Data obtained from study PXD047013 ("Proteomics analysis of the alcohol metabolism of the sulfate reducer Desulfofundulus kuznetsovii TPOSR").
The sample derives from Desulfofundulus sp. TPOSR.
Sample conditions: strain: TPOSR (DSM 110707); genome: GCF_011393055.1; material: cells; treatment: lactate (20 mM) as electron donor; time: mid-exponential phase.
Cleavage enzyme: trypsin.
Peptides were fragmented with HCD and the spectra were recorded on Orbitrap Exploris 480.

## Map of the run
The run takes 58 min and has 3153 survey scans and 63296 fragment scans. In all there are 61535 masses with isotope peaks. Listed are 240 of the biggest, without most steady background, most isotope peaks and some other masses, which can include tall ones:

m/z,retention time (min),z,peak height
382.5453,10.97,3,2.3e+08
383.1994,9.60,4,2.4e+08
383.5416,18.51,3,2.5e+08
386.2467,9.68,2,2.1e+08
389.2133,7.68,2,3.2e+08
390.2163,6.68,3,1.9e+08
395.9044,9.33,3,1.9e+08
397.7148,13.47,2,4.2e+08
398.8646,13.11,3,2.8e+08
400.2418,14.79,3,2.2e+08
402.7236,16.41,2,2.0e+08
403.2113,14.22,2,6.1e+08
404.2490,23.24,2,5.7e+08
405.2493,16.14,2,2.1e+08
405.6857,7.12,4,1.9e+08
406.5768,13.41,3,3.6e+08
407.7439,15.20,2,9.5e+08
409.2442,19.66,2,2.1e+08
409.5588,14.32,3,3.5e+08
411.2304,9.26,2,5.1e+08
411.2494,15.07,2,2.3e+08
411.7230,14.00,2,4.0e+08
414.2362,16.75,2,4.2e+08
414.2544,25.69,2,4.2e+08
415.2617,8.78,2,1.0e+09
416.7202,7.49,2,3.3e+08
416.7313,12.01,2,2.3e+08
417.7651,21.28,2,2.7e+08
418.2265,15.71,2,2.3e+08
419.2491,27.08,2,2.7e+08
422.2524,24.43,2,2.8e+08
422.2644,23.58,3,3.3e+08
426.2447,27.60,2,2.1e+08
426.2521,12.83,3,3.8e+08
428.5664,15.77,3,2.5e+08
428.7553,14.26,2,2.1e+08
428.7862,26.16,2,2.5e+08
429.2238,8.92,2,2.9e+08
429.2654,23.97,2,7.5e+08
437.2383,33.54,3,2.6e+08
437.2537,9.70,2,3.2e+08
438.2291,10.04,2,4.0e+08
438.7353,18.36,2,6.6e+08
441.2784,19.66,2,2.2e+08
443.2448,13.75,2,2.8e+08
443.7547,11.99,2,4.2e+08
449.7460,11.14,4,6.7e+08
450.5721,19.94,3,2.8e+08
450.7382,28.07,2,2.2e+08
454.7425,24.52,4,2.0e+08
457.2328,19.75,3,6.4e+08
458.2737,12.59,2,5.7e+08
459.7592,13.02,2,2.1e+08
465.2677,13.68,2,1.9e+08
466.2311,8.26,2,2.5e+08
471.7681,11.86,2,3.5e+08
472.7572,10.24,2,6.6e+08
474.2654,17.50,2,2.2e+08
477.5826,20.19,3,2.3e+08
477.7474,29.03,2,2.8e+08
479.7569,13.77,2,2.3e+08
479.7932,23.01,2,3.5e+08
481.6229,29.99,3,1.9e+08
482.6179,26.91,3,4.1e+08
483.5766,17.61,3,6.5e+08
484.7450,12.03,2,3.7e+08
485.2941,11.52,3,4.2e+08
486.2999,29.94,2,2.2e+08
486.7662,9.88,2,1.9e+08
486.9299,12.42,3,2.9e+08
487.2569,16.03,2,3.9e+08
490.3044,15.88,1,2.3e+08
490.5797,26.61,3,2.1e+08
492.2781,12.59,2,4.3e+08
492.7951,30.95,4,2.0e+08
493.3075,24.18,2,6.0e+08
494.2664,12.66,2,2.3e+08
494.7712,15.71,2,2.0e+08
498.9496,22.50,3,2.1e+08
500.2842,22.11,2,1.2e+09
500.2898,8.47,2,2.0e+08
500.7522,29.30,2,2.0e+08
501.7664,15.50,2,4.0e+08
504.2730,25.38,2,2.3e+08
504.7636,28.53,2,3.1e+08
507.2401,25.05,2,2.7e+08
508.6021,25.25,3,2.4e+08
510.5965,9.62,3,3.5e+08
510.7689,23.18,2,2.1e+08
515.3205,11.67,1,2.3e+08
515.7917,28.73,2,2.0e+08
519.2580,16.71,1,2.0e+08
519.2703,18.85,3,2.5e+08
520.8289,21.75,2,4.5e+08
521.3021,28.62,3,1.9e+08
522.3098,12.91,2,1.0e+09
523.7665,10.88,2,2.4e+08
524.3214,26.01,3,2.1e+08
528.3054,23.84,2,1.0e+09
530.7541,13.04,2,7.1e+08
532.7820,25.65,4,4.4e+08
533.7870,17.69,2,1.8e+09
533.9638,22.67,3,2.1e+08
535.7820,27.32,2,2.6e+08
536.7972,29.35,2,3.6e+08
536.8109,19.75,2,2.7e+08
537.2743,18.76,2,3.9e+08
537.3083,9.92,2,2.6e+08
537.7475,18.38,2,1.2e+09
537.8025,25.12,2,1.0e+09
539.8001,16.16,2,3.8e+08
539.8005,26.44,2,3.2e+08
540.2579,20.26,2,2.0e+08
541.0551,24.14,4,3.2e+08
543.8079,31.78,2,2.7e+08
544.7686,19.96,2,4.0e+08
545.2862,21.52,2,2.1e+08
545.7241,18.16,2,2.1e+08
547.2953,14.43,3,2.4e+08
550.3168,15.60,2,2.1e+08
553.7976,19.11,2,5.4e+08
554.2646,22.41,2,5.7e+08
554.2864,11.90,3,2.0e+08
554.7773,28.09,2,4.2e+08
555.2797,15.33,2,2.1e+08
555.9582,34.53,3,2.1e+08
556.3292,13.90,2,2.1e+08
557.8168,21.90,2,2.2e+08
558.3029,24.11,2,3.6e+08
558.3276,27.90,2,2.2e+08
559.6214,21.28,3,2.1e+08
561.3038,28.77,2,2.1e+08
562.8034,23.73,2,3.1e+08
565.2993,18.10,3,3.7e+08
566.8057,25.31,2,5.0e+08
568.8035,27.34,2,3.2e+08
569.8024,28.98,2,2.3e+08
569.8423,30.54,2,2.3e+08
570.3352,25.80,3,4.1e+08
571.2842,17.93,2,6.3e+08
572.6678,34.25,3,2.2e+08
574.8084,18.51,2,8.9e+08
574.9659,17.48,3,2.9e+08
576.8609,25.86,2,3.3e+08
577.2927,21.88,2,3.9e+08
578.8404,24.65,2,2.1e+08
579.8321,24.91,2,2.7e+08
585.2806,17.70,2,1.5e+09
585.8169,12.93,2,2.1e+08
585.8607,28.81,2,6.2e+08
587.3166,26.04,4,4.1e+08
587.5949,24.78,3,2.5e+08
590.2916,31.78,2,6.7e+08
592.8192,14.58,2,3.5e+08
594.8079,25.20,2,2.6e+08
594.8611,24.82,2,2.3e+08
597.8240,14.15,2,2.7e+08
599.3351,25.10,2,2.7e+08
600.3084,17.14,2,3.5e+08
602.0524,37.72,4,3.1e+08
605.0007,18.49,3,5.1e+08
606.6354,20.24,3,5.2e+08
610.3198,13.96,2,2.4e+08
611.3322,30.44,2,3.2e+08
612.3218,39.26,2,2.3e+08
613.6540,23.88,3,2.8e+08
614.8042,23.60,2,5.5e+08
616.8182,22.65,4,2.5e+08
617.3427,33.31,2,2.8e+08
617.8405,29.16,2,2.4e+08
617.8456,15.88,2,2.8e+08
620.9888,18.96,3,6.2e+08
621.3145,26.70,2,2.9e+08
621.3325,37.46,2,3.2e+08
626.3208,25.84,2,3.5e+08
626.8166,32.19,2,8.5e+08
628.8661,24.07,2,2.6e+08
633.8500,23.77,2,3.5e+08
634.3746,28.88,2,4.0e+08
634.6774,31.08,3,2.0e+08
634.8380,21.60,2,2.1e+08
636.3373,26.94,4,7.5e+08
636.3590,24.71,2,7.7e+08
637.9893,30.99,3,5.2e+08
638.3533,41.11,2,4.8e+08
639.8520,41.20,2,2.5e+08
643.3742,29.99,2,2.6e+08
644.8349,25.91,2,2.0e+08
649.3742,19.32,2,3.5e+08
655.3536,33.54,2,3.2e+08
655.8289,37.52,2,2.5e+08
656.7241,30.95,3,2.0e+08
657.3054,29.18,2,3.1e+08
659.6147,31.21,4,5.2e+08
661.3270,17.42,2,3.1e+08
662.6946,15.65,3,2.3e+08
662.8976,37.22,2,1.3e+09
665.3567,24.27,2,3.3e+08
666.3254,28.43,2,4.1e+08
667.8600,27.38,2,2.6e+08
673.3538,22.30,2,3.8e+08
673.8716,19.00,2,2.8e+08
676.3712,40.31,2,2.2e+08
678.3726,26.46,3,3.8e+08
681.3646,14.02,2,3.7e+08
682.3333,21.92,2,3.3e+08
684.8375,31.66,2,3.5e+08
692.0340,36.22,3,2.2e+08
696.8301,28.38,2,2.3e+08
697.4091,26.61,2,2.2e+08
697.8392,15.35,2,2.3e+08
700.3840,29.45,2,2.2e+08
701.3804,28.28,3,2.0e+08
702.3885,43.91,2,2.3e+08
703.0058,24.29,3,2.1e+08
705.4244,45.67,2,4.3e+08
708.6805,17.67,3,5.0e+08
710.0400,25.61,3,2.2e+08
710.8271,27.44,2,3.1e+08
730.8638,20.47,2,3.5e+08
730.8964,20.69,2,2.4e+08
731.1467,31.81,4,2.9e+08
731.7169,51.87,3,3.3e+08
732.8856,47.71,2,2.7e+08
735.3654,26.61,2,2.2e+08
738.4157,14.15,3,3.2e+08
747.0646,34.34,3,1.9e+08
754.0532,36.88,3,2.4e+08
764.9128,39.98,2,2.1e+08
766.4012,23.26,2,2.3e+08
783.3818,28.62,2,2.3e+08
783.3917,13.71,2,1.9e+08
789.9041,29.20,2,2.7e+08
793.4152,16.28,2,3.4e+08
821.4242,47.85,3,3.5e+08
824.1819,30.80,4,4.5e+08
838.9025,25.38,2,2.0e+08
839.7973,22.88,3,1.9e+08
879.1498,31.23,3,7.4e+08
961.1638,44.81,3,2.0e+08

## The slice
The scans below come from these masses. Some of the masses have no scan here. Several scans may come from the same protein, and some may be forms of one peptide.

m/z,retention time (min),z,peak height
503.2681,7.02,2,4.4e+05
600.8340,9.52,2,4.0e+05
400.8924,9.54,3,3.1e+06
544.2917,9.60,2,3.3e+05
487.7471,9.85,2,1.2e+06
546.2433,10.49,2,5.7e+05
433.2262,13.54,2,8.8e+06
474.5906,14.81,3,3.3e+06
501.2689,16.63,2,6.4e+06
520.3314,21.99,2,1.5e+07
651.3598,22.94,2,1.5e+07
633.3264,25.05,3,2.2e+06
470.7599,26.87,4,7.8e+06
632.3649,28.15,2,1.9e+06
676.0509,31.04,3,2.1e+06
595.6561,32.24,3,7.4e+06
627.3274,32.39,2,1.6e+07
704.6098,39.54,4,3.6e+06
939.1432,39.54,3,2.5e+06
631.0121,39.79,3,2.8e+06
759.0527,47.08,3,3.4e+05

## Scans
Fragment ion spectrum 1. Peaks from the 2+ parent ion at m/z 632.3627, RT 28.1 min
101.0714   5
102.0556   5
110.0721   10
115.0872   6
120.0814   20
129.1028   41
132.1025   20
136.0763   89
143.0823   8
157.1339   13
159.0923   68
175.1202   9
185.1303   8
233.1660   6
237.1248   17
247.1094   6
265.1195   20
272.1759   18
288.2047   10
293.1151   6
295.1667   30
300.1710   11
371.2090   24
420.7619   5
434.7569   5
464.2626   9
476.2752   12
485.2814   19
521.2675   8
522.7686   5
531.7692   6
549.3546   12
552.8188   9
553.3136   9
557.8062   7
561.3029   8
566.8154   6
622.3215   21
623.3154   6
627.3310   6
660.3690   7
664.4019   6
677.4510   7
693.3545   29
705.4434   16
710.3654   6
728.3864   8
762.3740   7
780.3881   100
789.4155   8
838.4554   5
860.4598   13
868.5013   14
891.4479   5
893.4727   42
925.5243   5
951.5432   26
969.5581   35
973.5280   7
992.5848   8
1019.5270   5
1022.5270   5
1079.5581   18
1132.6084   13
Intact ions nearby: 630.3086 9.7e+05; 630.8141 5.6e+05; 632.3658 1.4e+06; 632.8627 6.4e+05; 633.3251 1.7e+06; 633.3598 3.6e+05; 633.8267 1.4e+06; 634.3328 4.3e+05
What each peak is: {"H immonium": 110.07, "y1": 132.10, "Y immonium": 136.08, "y2": 295.17, "b8²⁺": 434.76, "b9-H2O²⁺": 476.28, "b9²⁺": 485.28, "b5": 549.35, "b10-H2O²⁺": 557.81, "b10²⁺": 566.82, "a7": 677.45, "b7": 705.44, "b8": 868.50, "b9-H2O": 951.54, "b9": 969.56, "y9": 1022.53, "b10": 1132.61}
Interpretation: IKGLHGVYTYL
Confidence: 0.98

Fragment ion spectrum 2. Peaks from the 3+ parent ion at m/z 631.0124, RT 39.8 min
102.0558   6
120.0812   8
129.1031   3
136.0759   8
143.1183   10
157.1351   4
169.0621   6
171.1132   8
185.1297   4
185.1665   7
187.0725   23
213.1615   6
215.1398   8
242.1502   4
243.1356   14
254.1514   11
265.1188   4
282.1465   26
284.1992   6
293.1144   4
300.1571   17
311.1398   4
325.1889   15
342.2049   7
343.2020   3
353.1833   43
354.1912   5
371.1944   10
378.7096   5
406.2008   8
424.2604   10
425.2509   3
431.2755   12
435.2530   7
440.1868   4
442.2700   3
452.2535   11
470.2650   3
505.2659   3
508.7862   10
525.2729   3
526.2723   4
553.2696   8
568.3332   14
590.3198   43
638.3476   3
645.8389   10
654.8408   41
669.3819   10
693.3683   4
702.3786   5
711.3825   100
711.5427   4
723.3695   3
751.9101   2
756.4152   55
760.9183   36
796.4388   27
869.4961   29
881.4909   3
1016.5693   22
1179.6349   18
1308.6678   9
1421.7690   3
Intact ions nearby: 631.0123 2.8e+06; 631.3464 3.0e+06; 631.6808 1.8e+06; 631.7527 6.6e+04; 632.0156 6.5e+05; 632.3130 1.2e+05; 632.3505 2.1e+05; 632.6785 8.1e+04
What each peak is: {"a1": 102.06, "F immonium": 120.08, "y1-H2O": 129.10, "Y immonium": 136.08, "GL-CO internal": 143.12, "LA-CO internal": 157.14, "b2-H2O": 169.06, "GL internal": 171.11, "LA internal": 185.13, "VL-CO internal": 185.17, "b2": 187.07, "VL internal": 213.16, "LE-CO internal": 215.14, "GLA internal": 242.15, "LE internal": 243.14, "EY-CO internal": 265.12, "b3-H2O": 282.15, "LAV internal": 284.20, "EY internal": 293.11, "b3": 300.16, "YF internal": 311.14, "VLE internal": 342.20, "a4": 343.20, "b4-H2O": 353.18, "b4": 371.19, "y7²⁺": 378.71, "LEY internal": 406.20, "y4": 431.28, "y8²⁺": 435.25, "EYF internal": 440.19, "a5": 442.27, "b5-H2O": 452.25, "b5": 470.27, "VLEY internal": 505.27, "y9²⁺": 508.79, "LEYF internal": 553.27, "y5": 568.33, "y10²⁺": 590.32, "y11-H2O²⁺": 645.84, "y11²⁺": 654.84, "y6": 669.38, "y12-H2O²⁺": 702.38, "y12²⁺": 711.38, "y13-H2O²⁺": 751.91, "y7": 756.42, "y13²⁺": 760.92, "y14²⁺": 796.44, "y8": 869.50, "y16²⁺": 881.49, "y9": 1016.57, "y10": 1179.63, "y11": 1308.67, "y12": 1421.77}
Interpretation: EGLAVLEYFISTHGARK
Confidence: 0.99

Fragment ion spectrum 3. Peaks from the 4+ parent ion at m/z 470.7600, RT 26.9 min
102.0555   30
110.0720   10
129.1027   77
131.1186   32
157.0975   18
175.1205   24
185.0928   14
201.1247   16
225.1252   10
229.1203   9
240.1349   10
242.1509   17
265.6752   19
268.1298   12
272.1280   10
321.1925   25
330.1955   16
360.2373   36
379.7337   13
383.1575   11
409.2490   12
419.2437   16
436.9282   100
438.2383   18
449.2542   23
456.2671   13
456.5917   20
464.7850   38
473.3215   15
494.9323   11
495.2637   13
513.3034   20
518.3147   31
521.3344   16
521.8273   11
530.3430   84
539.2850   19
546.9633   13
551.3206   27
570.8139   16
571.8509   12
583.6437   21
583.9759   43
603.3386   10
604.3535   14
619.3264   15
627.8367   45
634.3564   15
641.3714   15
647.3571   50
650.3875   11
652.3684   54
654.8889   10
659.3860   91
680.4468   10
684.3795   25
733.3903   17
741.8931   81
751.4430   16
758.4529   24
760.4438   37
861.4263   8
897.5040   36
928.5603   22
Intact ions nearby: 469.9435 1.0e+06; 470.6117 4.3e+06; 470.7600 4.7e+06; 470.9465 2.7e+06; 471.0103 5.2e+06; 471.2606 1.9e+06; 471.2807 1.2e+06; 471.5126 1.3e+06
What each peak is: {"E immonium": 102.06, "H immonium": 110.07, "y1": 175.12, "b2-NH3": 225.13, "b2": 242.15, "y3": 419.24, "y7²⁺": 449.25, "y11³⁺": 456.59, "y12³⁺": 494.93, "b5-H2O": 495.26, "y8²⁺": 513.30, "y4": 518.31, "y14³⁺": 546.96, "y9²⁺": 570.81, "y10-NH3²⁺": 619.33, "y10²⁺": 627.84, "y5": 647.36, "y11²⁺": 684.38, "y12-NH3²⁺": 733.39, "y12²⁺": 741.89, "y6": 760.44, "y7": 897.50}
Interpretation: LQGVDINDKHIEVMIR
Confidence: 0.99

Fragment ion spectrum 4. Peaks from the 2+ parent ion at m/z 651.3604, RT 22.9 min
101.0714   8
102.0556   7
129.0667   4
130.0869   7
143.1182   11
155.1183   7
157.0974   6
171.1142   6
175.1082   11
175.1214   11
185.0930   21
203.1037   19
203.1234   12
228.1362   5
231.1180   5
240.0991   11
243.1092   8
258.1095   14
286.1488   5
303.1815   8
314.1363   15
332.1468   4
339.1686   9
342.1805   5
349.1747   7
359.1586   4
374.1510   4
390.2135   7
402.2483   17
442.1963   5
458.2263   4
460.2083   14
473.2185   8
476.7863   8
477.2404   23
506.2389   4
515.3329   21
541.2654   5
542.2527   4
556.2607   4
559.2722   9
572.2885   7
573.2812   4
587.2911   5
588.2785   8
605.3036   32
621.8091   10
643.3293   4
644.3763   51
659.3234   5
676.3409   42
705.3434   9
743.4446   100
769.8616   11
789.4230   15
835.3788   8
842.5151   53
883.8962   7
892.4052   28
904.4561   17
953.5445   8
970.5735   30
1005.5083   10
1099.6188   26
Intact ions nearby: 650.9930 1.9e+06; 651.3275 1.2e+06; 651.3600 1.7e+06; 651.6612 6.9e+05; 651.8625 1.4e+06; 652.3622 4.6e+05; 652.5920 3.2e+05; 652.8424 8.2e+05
What each peak is: none
Interpretation: unknown

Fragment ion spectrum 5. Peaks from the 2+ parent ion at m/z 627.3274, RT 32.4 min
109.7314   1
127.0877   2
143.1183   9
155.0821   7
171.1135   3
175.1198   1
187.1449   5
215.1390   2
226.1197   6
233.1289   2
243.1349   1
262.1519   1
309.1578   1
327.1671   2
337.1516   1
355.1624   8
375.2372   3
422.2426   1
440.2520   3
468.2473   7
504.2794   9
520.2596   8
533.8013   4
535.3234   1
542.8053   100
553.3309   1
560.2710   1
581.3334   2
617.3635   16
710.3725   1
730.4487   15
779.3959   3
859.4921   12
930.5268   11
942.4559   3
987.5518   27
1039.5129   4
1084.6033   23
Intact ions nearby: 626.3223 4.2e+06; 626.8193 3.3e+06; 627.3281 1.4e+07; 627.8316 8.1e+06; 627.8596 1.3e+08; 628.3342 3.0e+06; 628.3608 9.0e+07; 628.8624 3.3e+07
What each peak is: {"a2": 187.14, "b2": 215.14, "y4": 422.24, "y9²⁺": 520.26, "y5": 535.32, "y7": 779.40, "y8": 942.46, "y9": 1039.51}
Interpretation: TLPYEDLGFAK
Confidence: 0.90

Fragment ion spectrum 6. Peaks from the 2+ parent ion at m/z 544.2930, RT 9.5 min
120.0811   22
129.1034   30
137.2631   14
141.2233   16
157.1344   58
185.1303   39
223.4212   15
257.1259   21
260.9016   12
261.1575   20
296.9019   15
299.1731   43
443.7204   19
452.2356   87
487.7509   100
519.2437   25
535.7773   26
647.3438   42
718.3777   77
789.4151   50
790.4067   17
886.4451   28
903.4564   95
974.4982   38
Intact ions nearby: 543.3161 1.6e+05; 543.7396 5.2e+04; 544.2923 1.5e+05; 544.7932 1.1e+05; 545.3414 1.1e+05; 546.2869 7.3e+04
What each peak is: {"y1-H2O": 129.10, "a2": 157.13, "b2": 185.13, "ANA internal": 257.13, "y3": 261.16, "b3": 299.17, "y9-NH3²⁺": 443.72, "y9²⁺": 452.24, "y10²⁺": 487.75, "y5": 519.24, "prec-NH3²⁺": 535.78, "y6": 647.34, "y7": 718.38, "y8": 789.42, "y9": 903.46, "y10": 974.50}
Interpretation: LANAAKEEGGK
Confidence: 0.99

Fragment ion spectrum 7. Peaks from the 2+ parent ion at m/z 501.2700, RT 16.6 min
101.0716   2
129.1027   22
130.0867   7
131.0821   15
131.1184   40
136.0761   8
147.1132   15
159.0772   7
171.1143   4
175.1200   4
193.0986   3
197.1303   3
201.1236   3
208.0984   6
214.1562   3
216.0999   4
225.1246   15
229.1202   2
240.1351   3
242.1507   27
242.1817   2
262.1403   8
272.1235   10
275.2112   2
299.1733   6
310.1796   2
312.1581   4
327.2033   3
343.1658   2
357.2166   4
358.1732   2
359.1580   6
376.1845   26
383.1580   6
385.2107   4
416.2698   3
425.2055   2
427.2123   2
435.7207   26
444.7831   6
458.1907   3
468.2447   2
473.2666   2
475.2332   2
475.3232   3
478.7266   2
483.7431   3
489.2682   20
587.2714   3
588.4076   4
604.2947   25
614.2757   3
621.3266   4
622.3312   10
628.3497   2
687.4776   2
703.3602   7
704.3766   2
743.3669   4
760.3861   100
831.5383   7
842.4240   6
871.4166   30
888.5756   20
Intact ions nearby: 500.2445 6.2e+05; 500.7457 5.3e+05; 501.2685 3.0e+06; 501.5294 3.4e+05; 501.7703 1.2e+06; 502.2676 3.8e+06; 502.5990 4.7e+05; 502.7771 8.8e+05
What each peak is: {"Q immonium": 101.07, "y1-H2O": 129.10, "y1-NH3": 130.09, "y1": 147.11, "DI-CO internal": 201.12, "a2": 214.16, "b2-NH3": 225.12, "DI internal": 229.12, "b2": 242.15, "y2": 262.14, "GVD internal": 272.12, "b3": 299.17, "y3-H2O": 358.17, "y3-NH3": 359.16, "y3": 376.18, "GVDI internal": 385.21, "y8-H2O²⁺": 435.72, "DIND internal": 458.19, "y4": 489.27, "y5-NH3": 587.27, "y5": 604.29, "y6": 703.36, "y7": 760.39, "y8-NH3": 871.42}
Interpretation: LQGVDINDK
Confidence: 0.99

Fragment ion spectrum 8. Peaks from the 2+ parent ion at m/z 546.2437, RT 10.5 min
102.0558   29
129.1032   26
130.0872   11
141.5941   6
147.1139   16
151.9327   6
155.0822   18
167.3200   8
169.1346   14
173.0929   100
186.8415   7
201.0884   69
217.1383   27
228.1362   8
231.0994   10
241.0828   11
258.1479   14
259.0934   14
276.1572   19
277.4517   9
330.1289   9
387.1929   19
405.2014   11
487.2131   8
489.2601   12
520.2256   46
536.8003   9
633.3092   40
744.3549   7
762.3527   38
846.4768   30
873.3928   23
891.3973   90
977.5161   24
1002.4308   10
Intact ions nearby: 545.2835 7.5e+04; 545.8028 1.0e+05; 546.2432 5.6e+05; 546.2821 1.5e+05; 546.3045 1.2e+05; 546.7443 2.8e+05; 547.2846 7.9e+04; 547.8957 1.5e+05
What each peak is: {"E immonium": 102.06, "y1-H2O": 129.10, "y1-NH3": 130.09, "y1": 147.11, "a2": 173.09, "b2": 201.09, "EE-CO internal": 231.10, "EE-H2O internal": 241.08, "y2-H2O": 258.15, "EE internal": 259.09, "y2": 276.16, "b3": 330.13, "y3-H2O": 387.19, "y3": 405.20, "y4": 520.23, "y5": 633.31, "y6-H2O": 744.35, "y6": 762.35, "y7-H2O": 873.39, "y7": 891.40, "y8-H2O": 1002.43}
Interpretation: AEEEIDEEK
Confidence: 0.99

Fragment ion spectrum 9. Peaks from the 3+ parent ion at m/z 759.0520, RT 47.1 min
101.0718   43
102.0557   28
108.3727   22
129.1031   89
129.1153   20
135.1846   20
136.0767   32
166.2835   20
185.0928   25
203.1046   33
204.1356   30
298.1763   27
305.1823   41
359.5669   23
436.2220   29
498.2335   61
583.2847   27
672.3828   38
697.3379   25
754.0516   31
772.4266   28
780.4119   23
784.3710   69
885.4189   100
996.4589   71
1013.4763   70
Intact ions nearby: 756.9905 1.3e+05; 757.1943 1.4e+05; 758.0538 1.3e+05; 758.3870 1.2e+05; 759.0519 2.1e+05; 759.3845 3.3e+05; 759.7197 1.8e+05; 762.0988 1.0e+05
What each peak is: {"Q immonium": 101.07, "E immonium": 102.06, "y1-H2O": 129.10, "b2-H2O": 185.09, "b2": 203.10, "y2": 204.14, "b3-H2O": 298.18, "y3": 305.18, "y4": 436.22, "y9-H2O²⁺": 498.23, "b6-H2O": 672.38, "y6": 697.34, "b7-NH3": 772.43, "y7": 784.37, "y8": 885.42, "y9-NH3": 996.46, "y9": 1013.48}
Interpretation: TTIFNLVTESGVQTSNFMTGK
Confidence: 0.90

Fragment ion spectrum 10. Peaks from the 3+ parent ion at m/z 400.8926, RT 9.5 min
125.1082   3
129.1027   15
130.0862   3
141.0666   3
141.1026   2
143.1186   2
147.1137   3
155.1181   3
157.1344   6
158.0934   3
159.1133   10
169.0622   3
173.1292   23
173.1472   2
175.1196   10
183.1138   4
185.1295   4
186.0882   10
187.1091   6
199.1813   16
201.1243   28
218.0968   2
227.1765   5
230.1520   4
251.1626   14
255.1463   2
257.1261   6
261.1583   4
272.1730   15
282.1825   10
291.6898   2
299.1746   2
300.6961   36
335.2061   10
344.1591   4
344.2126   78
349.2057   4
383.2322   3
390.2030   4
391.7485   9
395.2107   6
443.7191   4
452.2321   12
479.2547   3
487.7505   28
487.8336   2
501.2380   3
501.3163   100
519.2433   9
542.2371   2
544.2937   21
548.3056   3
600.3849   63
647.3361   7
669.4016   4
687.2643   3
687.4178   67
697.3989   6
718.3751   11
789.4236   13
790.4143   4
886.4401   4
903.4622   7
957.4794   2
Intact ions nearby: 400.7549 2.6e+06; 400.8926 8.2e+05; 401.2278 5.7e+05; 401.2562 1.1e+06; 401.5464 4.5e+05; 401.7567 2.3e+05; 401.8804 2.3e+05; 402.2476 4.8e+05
Compared with scan 6, this peptide measures about 113.08 Da heavier. Shared peaks include scan 6's y3, y5, y6, y7, y9, y9²⁺ and y10²⁺.
What each peak is: {"y1-H2O": 129.10, "y1-NH3": 130.09, "y1": 147.11, "y2-NH3": 187.11, "a2": 199.18, "b2": 227.18, "ANA internal": 257.13, "y3": 261.16, "LAN internal": 299.17, "y4": 390.20, "y8²⁺": 395.21, "y9-NH3²⁺": 443.72, "y9²⁺": 452.23, "y10²⁺": 487.75, "y5-H2O": 501.24, "y5": 519.24, "y11²⁺": 544.29, "y6": 647.34, "y7": 718.38, "y9": 903.46}
Interpretation: ILANAAKEEGGK
Confidence: 0.99

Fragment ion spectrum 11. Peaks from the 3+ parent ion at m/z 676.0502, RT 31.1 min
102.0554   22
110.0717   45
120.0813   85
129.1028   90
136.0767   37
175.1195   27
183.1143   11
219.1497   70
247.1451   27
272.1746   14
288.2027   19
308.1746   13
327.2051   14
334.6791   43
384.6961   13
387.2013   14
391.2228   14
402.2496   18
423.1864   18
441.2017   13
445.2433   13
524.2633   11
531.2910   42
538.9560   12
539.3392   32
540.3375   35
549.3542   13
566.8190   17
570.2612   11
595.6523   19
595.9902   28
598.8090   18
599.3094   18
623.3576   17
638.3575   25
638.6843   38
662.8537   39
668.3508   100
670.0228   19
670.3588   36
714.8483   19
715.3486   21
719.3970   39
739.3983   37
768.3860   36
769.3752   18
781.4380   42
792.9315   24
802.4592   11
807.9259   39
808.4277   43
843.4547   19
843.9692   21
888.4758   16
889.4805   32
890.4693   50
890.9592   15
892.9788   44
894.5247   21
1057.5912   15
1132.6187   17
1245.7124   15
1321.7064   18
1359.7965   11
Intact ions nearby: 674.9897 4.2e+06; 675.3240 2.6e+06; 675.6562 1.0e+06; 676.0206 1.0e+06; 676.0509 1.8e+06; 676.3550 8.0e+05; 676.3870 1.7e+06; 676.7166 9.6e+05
Relative to scan 1, this peptide measures about 762.42 Da heavier. The peaks in common include scan 1's b5, b10 and b10²⁺. Moved by the same mass: scan 1's y1 to 894.52 (y7 here), y2 to 1057.59 (y8 here).
What each peak is: {"E immonium": 102.06, "H immonium": 110.07, "Y immonium": 136.08, "y1": 175.12, "GLH internal": 308.17, "y5²⁺": 334.68, "y6²⁺": 391.22, "y3": 402.25, "y4": 531.29, "b5": 549.35, "b10²⁺": 566.82, "b11²⁺": 623.36, "y16³⁺": 638.36, "y5": 668.35, "y12²⁺": 739.40, "y6": 781.44, "y13²⁺": 807.93, "y13²⁺ M+1": 808.43, "y15²⁺": 892.98, "y7": 894.52, "y8": 1057.59, "b10": 1132.62, "b11": 1245.71, "y10": 1321.71}
Interpretation: IKGLHGVYTYLLHEVQR
Confidence: 0.99

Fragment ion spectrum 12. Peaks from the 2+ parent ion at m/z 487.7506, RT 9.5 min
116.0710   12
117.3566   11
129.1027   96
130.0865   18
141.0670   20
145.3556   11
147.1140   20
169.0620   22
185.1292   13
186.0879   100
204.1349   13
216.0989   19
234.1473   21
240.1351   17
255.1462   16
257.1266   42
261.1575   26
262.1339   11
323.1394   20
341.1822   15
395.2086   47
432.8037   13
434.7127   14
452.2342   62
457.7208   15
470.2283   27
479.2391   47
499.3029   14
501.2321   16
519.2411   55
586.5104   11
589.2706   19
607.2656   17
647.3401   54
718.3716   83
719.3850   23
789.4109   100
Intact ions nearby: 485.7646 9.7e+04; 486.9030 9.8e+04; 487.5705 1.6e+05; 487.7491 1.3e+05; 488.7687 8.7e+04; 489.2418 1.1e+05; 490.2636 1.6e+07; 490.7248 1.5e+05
Against scan 6, this peptide measures about 113.08 Da lighter. Shared peaks include scan 6's y3, y5, y6, y7, y8 and y9²⁺. Moved by the same mass: that scan's b3 to 186.09 (b2 here).
What each peak is: {"y1-H2O": 129.10, "y1-NH3": 130.09, "y1": 147.11, "b2-NH3": 169.06, "b2": 186.09, "y2": 204.13, "b3": 257.13, "y3": 261.16, "y8²⁺": 395.21, "y9²⁺": 452.23, "prec-NH3²⁺": 479.24, "y5-H2O": 501.23, "y5": 519.24, "y6": 647.34, "y7": 718.37, "y8": 789.41}
Interpretation: ANAAKEEGGK
Confidence: 0.99

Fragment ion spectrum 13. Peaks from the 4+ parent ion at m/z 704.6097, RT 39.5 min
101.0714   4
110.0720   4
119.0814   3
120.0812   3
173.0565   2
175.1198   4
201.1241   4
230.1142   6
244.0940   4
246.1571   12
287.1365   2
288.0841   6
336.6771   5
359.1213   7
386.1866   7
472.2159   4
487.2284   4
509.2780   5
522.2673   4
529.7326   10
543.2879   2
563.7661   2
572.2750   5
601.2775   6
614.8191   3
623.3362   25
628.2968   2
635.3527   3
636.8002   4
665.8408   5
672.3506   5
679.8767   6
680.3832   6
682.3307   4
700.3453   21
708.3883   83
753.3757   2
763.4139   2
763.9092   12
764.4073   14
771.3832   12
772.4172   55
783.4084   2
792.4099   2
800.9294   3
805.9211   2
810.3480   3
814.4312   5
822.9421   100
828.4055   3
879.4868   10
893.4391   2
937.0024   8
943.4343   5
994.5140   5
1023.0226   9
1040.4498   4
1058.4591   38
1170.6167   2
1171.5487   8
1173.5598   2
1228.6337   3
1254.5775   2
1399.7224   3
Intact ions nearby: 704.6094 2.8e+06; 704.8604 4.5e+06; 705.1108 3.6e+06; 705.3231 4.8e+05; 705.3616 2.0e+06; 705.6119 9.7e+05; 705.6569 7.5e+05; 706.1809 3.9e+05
What each peak is: {"Q immonium": 101.07, "H immonium": 110.07, "F immonium": 120.08, "GD internal": 173.06, "y1": 175.12, "TQ internal": 230.11, "AGD internal": 244.09, "y2": 246.16, "TQG internal": 287.14, "GDD internal": 288.08, "AGDD internal": 359.12, "b3": 386.19, "b10²⁺": 472.22, "b4": 487.23, "y4": 522.27, "b11²⁺": 529.73, "b6": 601.28, "y10-NH3²⁺": 614.82, "y10²⁺": 623.34, "y5": 635.35, "b13²⁺": 636.80, "a7": 672.35, "y11²⁺": 679.88, "y11²⁺ M+1": 680.38, "b7-H2O": 682.33, "b7": 700.35, "y12²⁺": 708.39, "b8-H2O": 753.38, "y13-H2O²⁺": 763.41, "y13-NH3²⁺": 763.91, "y13-NH3²⁺ M+1": 764.41, "b8": 771.38, "y13²⁺": 772.42, "y14-NH3²⁺": 814.43, "y14²⁺": 822.94, "b9": 828.41, "y15²⁺": 879.49, "y7": 893.44, "y16²⁺": 937.00, "b10": 943.43, "y17²⁺": 994.51, "y18²⁺": 1023.02, "b11-H2O": 1040.45, "b11": 1058.46, "b12": 1171.55, "y10-NH3": 1228.63, "b13-H2O": 1254.58}
Interpretation: TFHTGGVAGDDITQGLPRVEELFEAR
Confidence: 0.99

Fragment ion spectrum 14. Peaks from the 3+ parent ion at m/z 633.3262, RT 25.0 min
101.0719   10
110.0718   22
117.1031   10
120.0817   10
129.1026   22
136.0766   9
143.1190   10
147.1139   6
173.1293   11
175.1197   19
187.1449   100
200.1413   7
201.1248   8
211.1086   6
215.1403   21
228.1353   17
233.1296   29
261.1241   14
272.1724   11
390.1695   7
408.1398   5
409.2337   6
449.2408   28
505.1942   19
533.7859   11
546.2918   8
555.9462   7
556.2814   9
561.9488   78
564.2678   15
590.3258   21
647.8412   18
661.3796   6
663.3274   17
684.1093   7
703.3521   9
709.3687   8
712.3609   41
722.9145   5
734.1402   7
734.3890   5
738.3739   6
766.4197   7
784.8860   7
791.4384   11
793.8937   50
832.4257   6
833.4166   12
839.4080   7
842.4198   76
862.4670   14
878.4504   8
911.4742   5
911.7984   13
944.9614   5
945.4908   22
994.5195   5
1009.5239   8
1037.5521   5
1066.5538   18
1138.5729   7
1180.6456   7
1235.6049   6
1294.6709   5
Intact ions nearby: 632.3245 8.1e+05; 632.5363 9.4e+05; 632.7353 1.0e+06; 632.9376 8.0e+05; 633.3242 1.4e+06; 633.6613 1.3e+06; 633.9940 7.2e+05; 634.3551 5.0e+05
Relative to scan 5, the neutral mass is about 644.32 Da heavier. Shared peaks include scan 5's b2. Shifted by that mass, divided by the ion's charge: scan 5's y4 to 1066.55 (y9 here), y9²⁺ to 842.42 (y14²⁺ here).
What each peak is: {"H immonium": 110.07, "F immonium": 120.08, "Y immonium": 136.08, "y1": 175.12, "a2": 187.14, "AK internal": 200.14, "b2": 215.14, "PY-CO internal": 233.13, "PY internal": 261.12, "PYE internal": 390.17, "YED internal": 408.14, "y3": 449.24, "PYED internal": 505.19, "y9²⁺": 533.79, "y14³⁺": 561.95, "y4": 564.27, "y10²⁺": 590.33, "y11²⁺": 647.84, "y5": 663.33, "y12-H2O²⁺": 703.35, "y12²⁺": 712.36, "b14-H2O²⁺": 784.89, "y6": 791.44, "b14²⁺": 793.89, "y14-H2O²⁺": 833.42, "y14²⁺": 842.42, "y7": 862.47, "y8": 1009.52, "y9": 1066.55, "y11": 1294.67}
Interpretation: TLPYEDLGFAKVDHHR
Confidence: 0.99

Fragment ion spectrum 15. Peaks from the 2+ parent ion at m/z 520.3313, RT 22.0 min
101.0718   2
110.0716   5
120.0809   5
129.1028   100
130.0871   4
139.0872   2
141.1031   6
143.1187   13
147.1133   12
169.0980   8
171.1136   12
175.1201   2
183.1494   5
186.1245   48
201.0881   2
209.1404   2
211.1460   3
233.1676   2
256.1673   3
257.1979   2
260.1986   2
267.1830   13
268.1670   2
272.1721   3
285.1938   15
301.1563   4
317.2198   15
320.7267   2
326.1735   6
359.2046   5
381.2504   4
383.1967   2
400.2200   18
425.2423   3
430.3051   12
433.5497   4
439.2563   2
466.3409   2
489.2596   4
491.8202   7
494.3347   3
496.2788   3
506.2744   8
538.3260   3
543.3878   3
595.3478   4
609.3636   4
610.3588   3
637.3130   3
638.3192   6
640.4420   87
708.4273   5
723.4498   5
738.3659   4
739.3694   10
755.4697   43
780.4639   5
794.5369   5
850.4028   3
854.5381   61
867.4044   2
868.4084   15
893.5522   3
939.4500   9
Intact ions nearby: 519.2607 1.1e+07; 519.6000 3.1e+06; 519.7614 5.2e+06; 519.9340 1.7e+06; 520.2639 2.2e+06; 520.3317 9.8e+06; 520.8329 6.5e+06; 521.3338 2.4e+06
What each peak is: {"y1-H2O": 129.10, "y1-NH3": 130.09, "IG-CO internal": 143.12, "y1": 147.11, "b2-NH3": 169.10, "IG internal": 171.11, "PL-CO internal": 183.15, "b2": 186.12, "PL internal": 211.15, "a3": 257.20, "y2": 260.20, "b3-H2O": 267.18, "b3-NH3": 268.17, "b3": 285.19, "y3": 317.22, "y6²⁺": 320.73, "DPL internal": 326.17, "PLIG internal": 381.25, "b4-NH3": 383.20, "b4": 400.22, "VDPL internal": 425.24, "y4": 430.31, "DPLI internal": 439.26, "y9²⁺": 491.82, "PLIGL internal": 494.33, "y5": 543.39, "b6": 610.36, "y6": 640.44, "b7": 723.45, "y7": 755.47, "b8": 780.46, "y8": 854.54, "b9": 893.55}
Interpretation: GKVDPLIGLK
Confidence: 0.99

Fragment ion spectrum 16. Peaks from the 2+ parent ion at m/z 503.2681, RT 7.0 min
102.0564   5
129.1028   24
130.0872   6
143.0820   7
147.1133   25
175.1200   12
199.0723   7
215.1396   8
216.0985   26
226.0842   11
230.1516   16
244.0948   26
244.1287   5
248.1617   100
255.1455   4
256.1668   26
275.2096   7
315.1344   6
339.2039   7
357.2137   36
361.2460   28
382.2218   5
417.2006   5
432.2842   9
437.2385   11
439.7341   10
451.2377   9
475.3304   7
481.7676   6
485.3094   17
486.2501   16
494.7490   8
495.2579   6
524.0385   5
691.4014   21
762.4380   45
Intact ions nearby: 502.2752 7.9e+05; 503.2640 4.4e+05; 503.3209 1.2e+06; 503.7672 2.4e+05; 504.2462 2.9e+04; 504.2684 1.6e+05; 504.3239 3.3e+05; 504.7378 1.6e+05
What each peak is: {"E immonium": 102.06, "y1-H2O": 129.10, "y1-NH3": 130.09, "y1": 147.11, "a2": 216.10, "b2-H2O": 226.08, "y2-H2O": 230.15, "b2": 244.09, "DK internal": 244.13, "y2": 248.16, "b3": 315.13, "y8-H2O²⁺": 437.24, "y4": 475.33, "prec-NH3²⁺": 494.75, "y6": 691.40, "y7": 762.44}
Interpretation: NEATDKVTK
Confidence: 0.99

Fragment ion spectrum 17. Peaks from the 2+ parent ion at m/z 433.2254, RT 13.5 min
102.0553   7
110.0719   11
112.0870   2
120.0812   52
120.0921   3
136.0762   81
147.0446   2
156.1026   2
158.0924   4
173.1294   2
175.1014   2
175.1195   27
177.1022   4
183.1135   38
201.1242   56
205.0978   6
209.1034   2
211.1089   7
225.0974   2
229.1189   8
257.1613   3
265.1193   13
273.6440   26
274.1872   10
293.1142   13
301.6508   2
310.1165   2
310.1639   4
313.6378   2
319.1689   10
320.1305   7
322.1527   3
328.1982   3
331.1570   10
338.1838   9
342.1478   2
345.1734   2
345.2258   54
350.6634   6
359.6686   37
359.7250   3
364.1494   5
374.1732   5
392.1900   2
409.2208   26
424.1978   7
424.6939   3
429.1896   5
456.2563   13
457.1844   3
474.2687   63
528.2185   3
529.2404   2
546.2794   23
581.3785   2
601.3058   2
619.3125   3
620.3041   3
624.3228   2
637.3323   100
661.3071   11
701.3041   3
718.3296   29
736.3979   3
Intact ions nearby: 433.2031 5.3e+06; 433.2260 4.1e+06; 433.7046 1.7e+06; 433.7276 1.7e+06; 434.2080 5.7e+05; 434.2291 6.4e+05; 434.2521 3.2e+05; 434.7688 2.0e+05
What each peak is: {"a1": 102.06, "R-NH3 immonium": 112.09, "Y immonium": 136.08, "y1-NH3": 158.09, "y1": 175.12, "a2": 201.12, "b2-H2O": 211.11, "b2": 229.12, "y2-NH3": 257.16, "YE-CO internal": 265.12, "y2": 274.19, "YE internal": 293.11, "y5-H2O²⁺": 310.16, "y5²⁺": 319.17, "y3-NH3": 328.20, "y3": 345.23, "YEA internal": 364.15, "b3-H2O": 374.17, "y4-H2O": 456.26, "y4": 474.27, "y5-NH3": 620.30, "y5": 637.33, "y6": 736.40}
Interpretation: EVYEAVR
Confidence: 0.98

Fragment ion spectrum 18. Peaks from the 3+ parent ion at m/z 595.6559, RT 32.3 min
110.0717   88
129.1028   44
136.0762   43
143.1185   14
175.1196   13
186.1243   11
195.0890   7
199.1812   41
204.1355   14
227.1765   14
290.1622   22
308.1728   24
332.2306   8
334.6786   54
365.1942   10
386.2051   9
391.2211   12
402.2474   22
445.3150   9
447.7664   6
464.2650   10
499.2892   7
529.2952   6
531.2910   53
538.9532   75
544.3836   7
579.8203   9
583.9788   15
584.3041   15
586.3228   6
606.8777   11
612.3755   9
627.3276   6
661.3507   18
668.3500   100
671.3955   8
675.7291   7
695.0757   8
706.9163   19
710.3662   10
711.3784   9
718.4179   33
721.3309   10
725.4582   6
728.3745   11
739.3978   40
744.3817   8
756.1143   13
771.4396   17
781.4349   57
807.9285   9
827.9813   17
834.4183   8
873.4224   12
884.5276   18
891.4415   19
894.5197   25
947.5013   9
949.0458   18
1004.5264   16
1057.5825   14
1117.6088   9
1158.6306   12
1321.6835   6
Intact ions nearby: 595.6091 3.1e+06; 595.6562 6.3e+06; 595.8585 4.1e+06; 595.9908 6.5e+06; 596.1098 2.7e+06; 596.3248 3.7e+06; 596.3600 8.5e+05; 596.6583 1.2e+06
Relative to scan 11, this peptide measures about 241.18 Da lighter. The peaks in common include that scan's y5²⁺, y6, y6²⁺, y7, y8, y10, y12²⁺ and y13²⁺. Moved by the same mass: that scan's b5 to 308.17 (b3 here), b10 to 891.44 (b8 here), b11 to 1004.53 (b9 here).
What each peak is: {"H immonium": 110.07, "Y immonium": 136.08, "a2": 143.12, "y1": 175.12, "HG internal": 195.09, "LL-CO internal": 199.18, "LL internal": 227.18, "b3-H2O": 290.16, "b3": 308.17, "y5²⁺": 334.68, "b4": 365.19, "y6²⁺": 391.22, "y3": 402.25, "y7²⁺": 447.77, "b5": 464.27, "y8²⁺": 529.30, "y4": 531.29, "y13³⁺": 538.95, "y9²⁺": 579.82, "b6": 627.33, "y10²⁺": 661.35, "y5": 668.35, "b7-H2O": 710.37, "b7": 728.37, "y12²⁺": 739.40, "y6": 781.43, "y13²⁺": 807.93, "b8-H2O": 873.42, "b8": 891.44, "y7": 894.52, "b9": 1004.53, "y8": 1057.58, "b10": 1117.61, "y9": 1158.63, "y10": 1321.68}
Interpretation: GLHGVYTYLLHEVQR
Confidence: 0.99

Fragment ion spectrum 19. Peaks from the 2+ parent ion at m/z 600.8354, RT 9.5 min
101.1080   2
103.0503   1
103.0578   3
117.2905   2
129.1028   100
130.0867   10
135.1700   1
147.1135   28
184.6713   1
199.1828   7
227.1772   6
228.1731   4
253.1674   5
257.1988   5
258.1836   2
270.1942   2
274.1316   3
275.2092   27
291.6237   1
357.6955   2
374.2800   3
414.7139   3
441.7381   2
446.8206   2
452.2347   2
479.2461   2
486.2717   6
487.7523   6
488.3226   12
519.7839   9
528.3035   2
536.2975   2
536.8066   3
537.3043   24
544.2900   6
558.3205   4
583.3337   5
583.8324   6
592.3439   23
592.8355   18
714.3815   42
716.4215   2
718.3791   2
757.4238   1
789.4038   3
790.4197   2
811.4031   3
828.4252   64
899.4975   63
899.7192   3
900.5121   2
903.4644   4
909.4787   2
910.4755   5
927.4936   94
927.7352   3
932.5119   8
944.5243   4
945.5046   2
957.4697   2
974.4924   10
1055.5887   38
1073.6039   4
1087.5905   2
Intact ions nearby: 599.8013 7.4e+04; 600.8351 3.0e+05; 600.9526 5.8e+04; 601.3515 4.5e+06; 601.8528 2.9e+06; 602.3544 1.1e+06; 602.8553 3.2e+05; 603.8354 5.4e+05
Same neutral mass as scan 10, at another charge and at about the same time. The peaks in common include scan 10's b2, y1, y7, y9, y9²⁺, y10²⁺ and y11²⁺.
What each peak is: {"K immonium": 101.11, "y1-H2O": 129.10, "y1-NH3": 130.09, "y1": 147.11, "a2": 199.18, "b2": 227.18, "y9²⁺": 452.23, "y10-NH3²⁺": 479.25, "y10²⁺": 487.75, "b6-NH3": 537.30, "y11²⁺": 544.29, "y7": 718.38, "y8": 789.40, "y9": 903.46, "y10-NH3": 957.47, "y10": 974.49, "y11": 1087.59}
Interpretation: ILANAAKEEGGK
Confidence: 0.99
Looks chimeric with: LRSEIDNVKK (2+, m/z 601.35): b2 270.19, y2 275.21, y3 374.28, b4 486.27, y4 488.32, b6 714.38, b7 828.43, b8 927.49, y8 932.51, b9 1055.59

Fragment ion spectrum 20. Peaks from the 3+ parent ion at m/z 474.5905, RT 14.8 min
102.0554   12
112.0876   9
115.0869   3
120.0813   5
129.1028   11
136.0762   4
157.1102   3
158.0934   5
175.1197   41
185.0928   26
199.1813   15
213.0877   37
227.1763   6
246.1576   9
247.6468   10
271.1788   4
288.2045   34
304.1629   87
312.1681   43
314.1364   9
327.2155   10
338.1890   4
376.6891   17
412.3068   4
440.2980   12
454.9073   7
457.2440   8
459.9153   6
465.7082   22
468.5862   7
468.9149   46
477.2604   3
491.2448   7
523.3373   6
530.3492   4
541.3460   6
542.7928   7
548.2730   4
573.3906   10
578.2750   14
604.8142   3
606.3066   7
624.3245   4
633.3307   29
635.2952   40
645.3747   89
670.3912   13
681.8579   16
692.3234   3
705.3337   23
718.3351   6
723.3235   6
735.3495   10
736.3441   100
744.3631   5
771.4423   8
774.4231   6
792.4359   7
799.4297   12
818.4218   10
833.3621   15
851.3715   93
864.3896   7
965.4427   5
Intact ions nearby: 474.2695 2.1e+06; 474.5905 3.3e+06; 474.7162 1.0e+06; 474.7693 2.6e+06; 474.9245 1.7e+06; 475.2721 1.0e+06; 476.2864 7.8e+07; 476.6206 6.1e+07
What each peak is: {"E immonium": 102.06, "R-NH3 immonium": 112.09, "Y immonium": 136.08, "y1-H2O": 157.11, "y1-NH3": 158.09, "y1": 175.12, "y3²⁺": 247.65, "b5²⁺": 271.18, "y4²⁺": 312.17, "b3": 327.22, "y5²⁺": 376.69, "a4": 412.31, "b4": 440.30, "prec-H2O³⁺": 468.59, "prec-NH3³⁺": 468.91, "y3-NH3": 477.26, "b5-H2O": 523.34, "b5": 541.35, "b9²⁺": 542.79, "y8²⁺": 548.27, "y9²⁺": 604.81, "y4-NH3": 606.31, "b10²⁺": 624.32, "y10²⁺": 633.33, "b6": 670.39, "y5-NH3": 735.35, "a7": 771.44, "b7": 799.43, "y6-NH3": 864.39, "y7-NH3": 965.44}
Interpretation: RGLITEEERYR
Confidence: 0.99

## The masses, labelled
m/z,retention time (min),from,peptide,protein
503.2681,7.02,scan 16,NEATDKVTK,rpoC
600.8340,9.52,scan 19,ILANAAKEEGGK,Heterodisulfide reductase subunit B (A0A1M6L8S5)
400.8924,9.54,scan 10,ILANAAKEEGGK,Heterodisulfide reductase subunit B (A0A1M6L8S5)
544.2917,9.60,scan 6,LANAAKEEGGK,Heterodisulfide reductase subunit B (A0A1M6L8S5)
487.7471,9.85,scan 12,ANAAKEEGGK,Heterodisulfide reductase subunit B (A0A1M6L8S5)
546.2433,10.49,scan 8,AEEEIDEEK,rpoC
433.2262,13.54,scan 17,EVYEAVR,PurE domain-containing protein (A0A1M6E987)
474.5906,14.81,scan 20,RGLITEEERYR,rpoC
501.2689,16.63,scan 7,LQGVDINDK,rpoC
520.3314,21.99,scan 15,GKVDPLIGLK,rpoC
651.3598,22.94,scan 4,not assigned,-
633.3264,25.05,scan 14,TLPYEDLGFAKVDHHR,PurE domain-containing protein (A0A1M6E987)
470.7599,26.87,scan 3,LQGVDINDKHIEVMIR,rpoC
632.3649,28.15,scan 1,IKGLHGVYTYL,rpoC
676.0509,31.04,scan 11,IKGLHGVYTYLLHEVQR,rpoC
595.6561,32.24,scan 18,GLHGVYTYLLHEVQR,rpoC
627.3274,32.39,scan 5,TLPYEDLGFAK,PurE domain-containing protein (A0A1M6E987)
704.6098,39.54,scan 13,TFHTGGVAGDDITQGLPRVEELFEAR,rpoC
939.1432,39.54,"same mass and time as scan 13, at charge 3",TFHTGGVAGDDITQGLPRVEELFEAR,rpoC
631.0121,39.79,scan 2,EGLAVLEYFISTHGARK,rpoC
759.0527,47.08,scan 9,TTIFNLVTESGVQTSNFMTGK,ychF

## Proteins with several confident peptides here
- Scans 1, 2, 3, 7, 8, 11, 13, 15, 16, 18 and 20: 11 peptides of DNA-directed RNA polymerase subunit beta' (rpoC, A0A1M6LZ86, Desulfofundulus thermosubterraneus). These scans cover residues 645-655, 662-670, 725-741, 820-828, 894-919, 992-1008, 1012-1027 and 1108-1117 of its 1169 residues.
- Scans 5, 14 and 17: 3 peptides of PurE domain-containing protein (SAMN02745219_01154, A0A1M6E987, Desulfofundulus thermosubterraneus). These scans cover residues 29-44 and 86-92 of its 253 residues.
- Scans 6, 10, 12 and 19: 3 peptides of Heterodisulfide reductase subunit B (SAMN02745219_03087, A0A1M6L8S5, Desulfofundulus thermosubterraneus). These scans cover residues 62-73 of its 287 residues.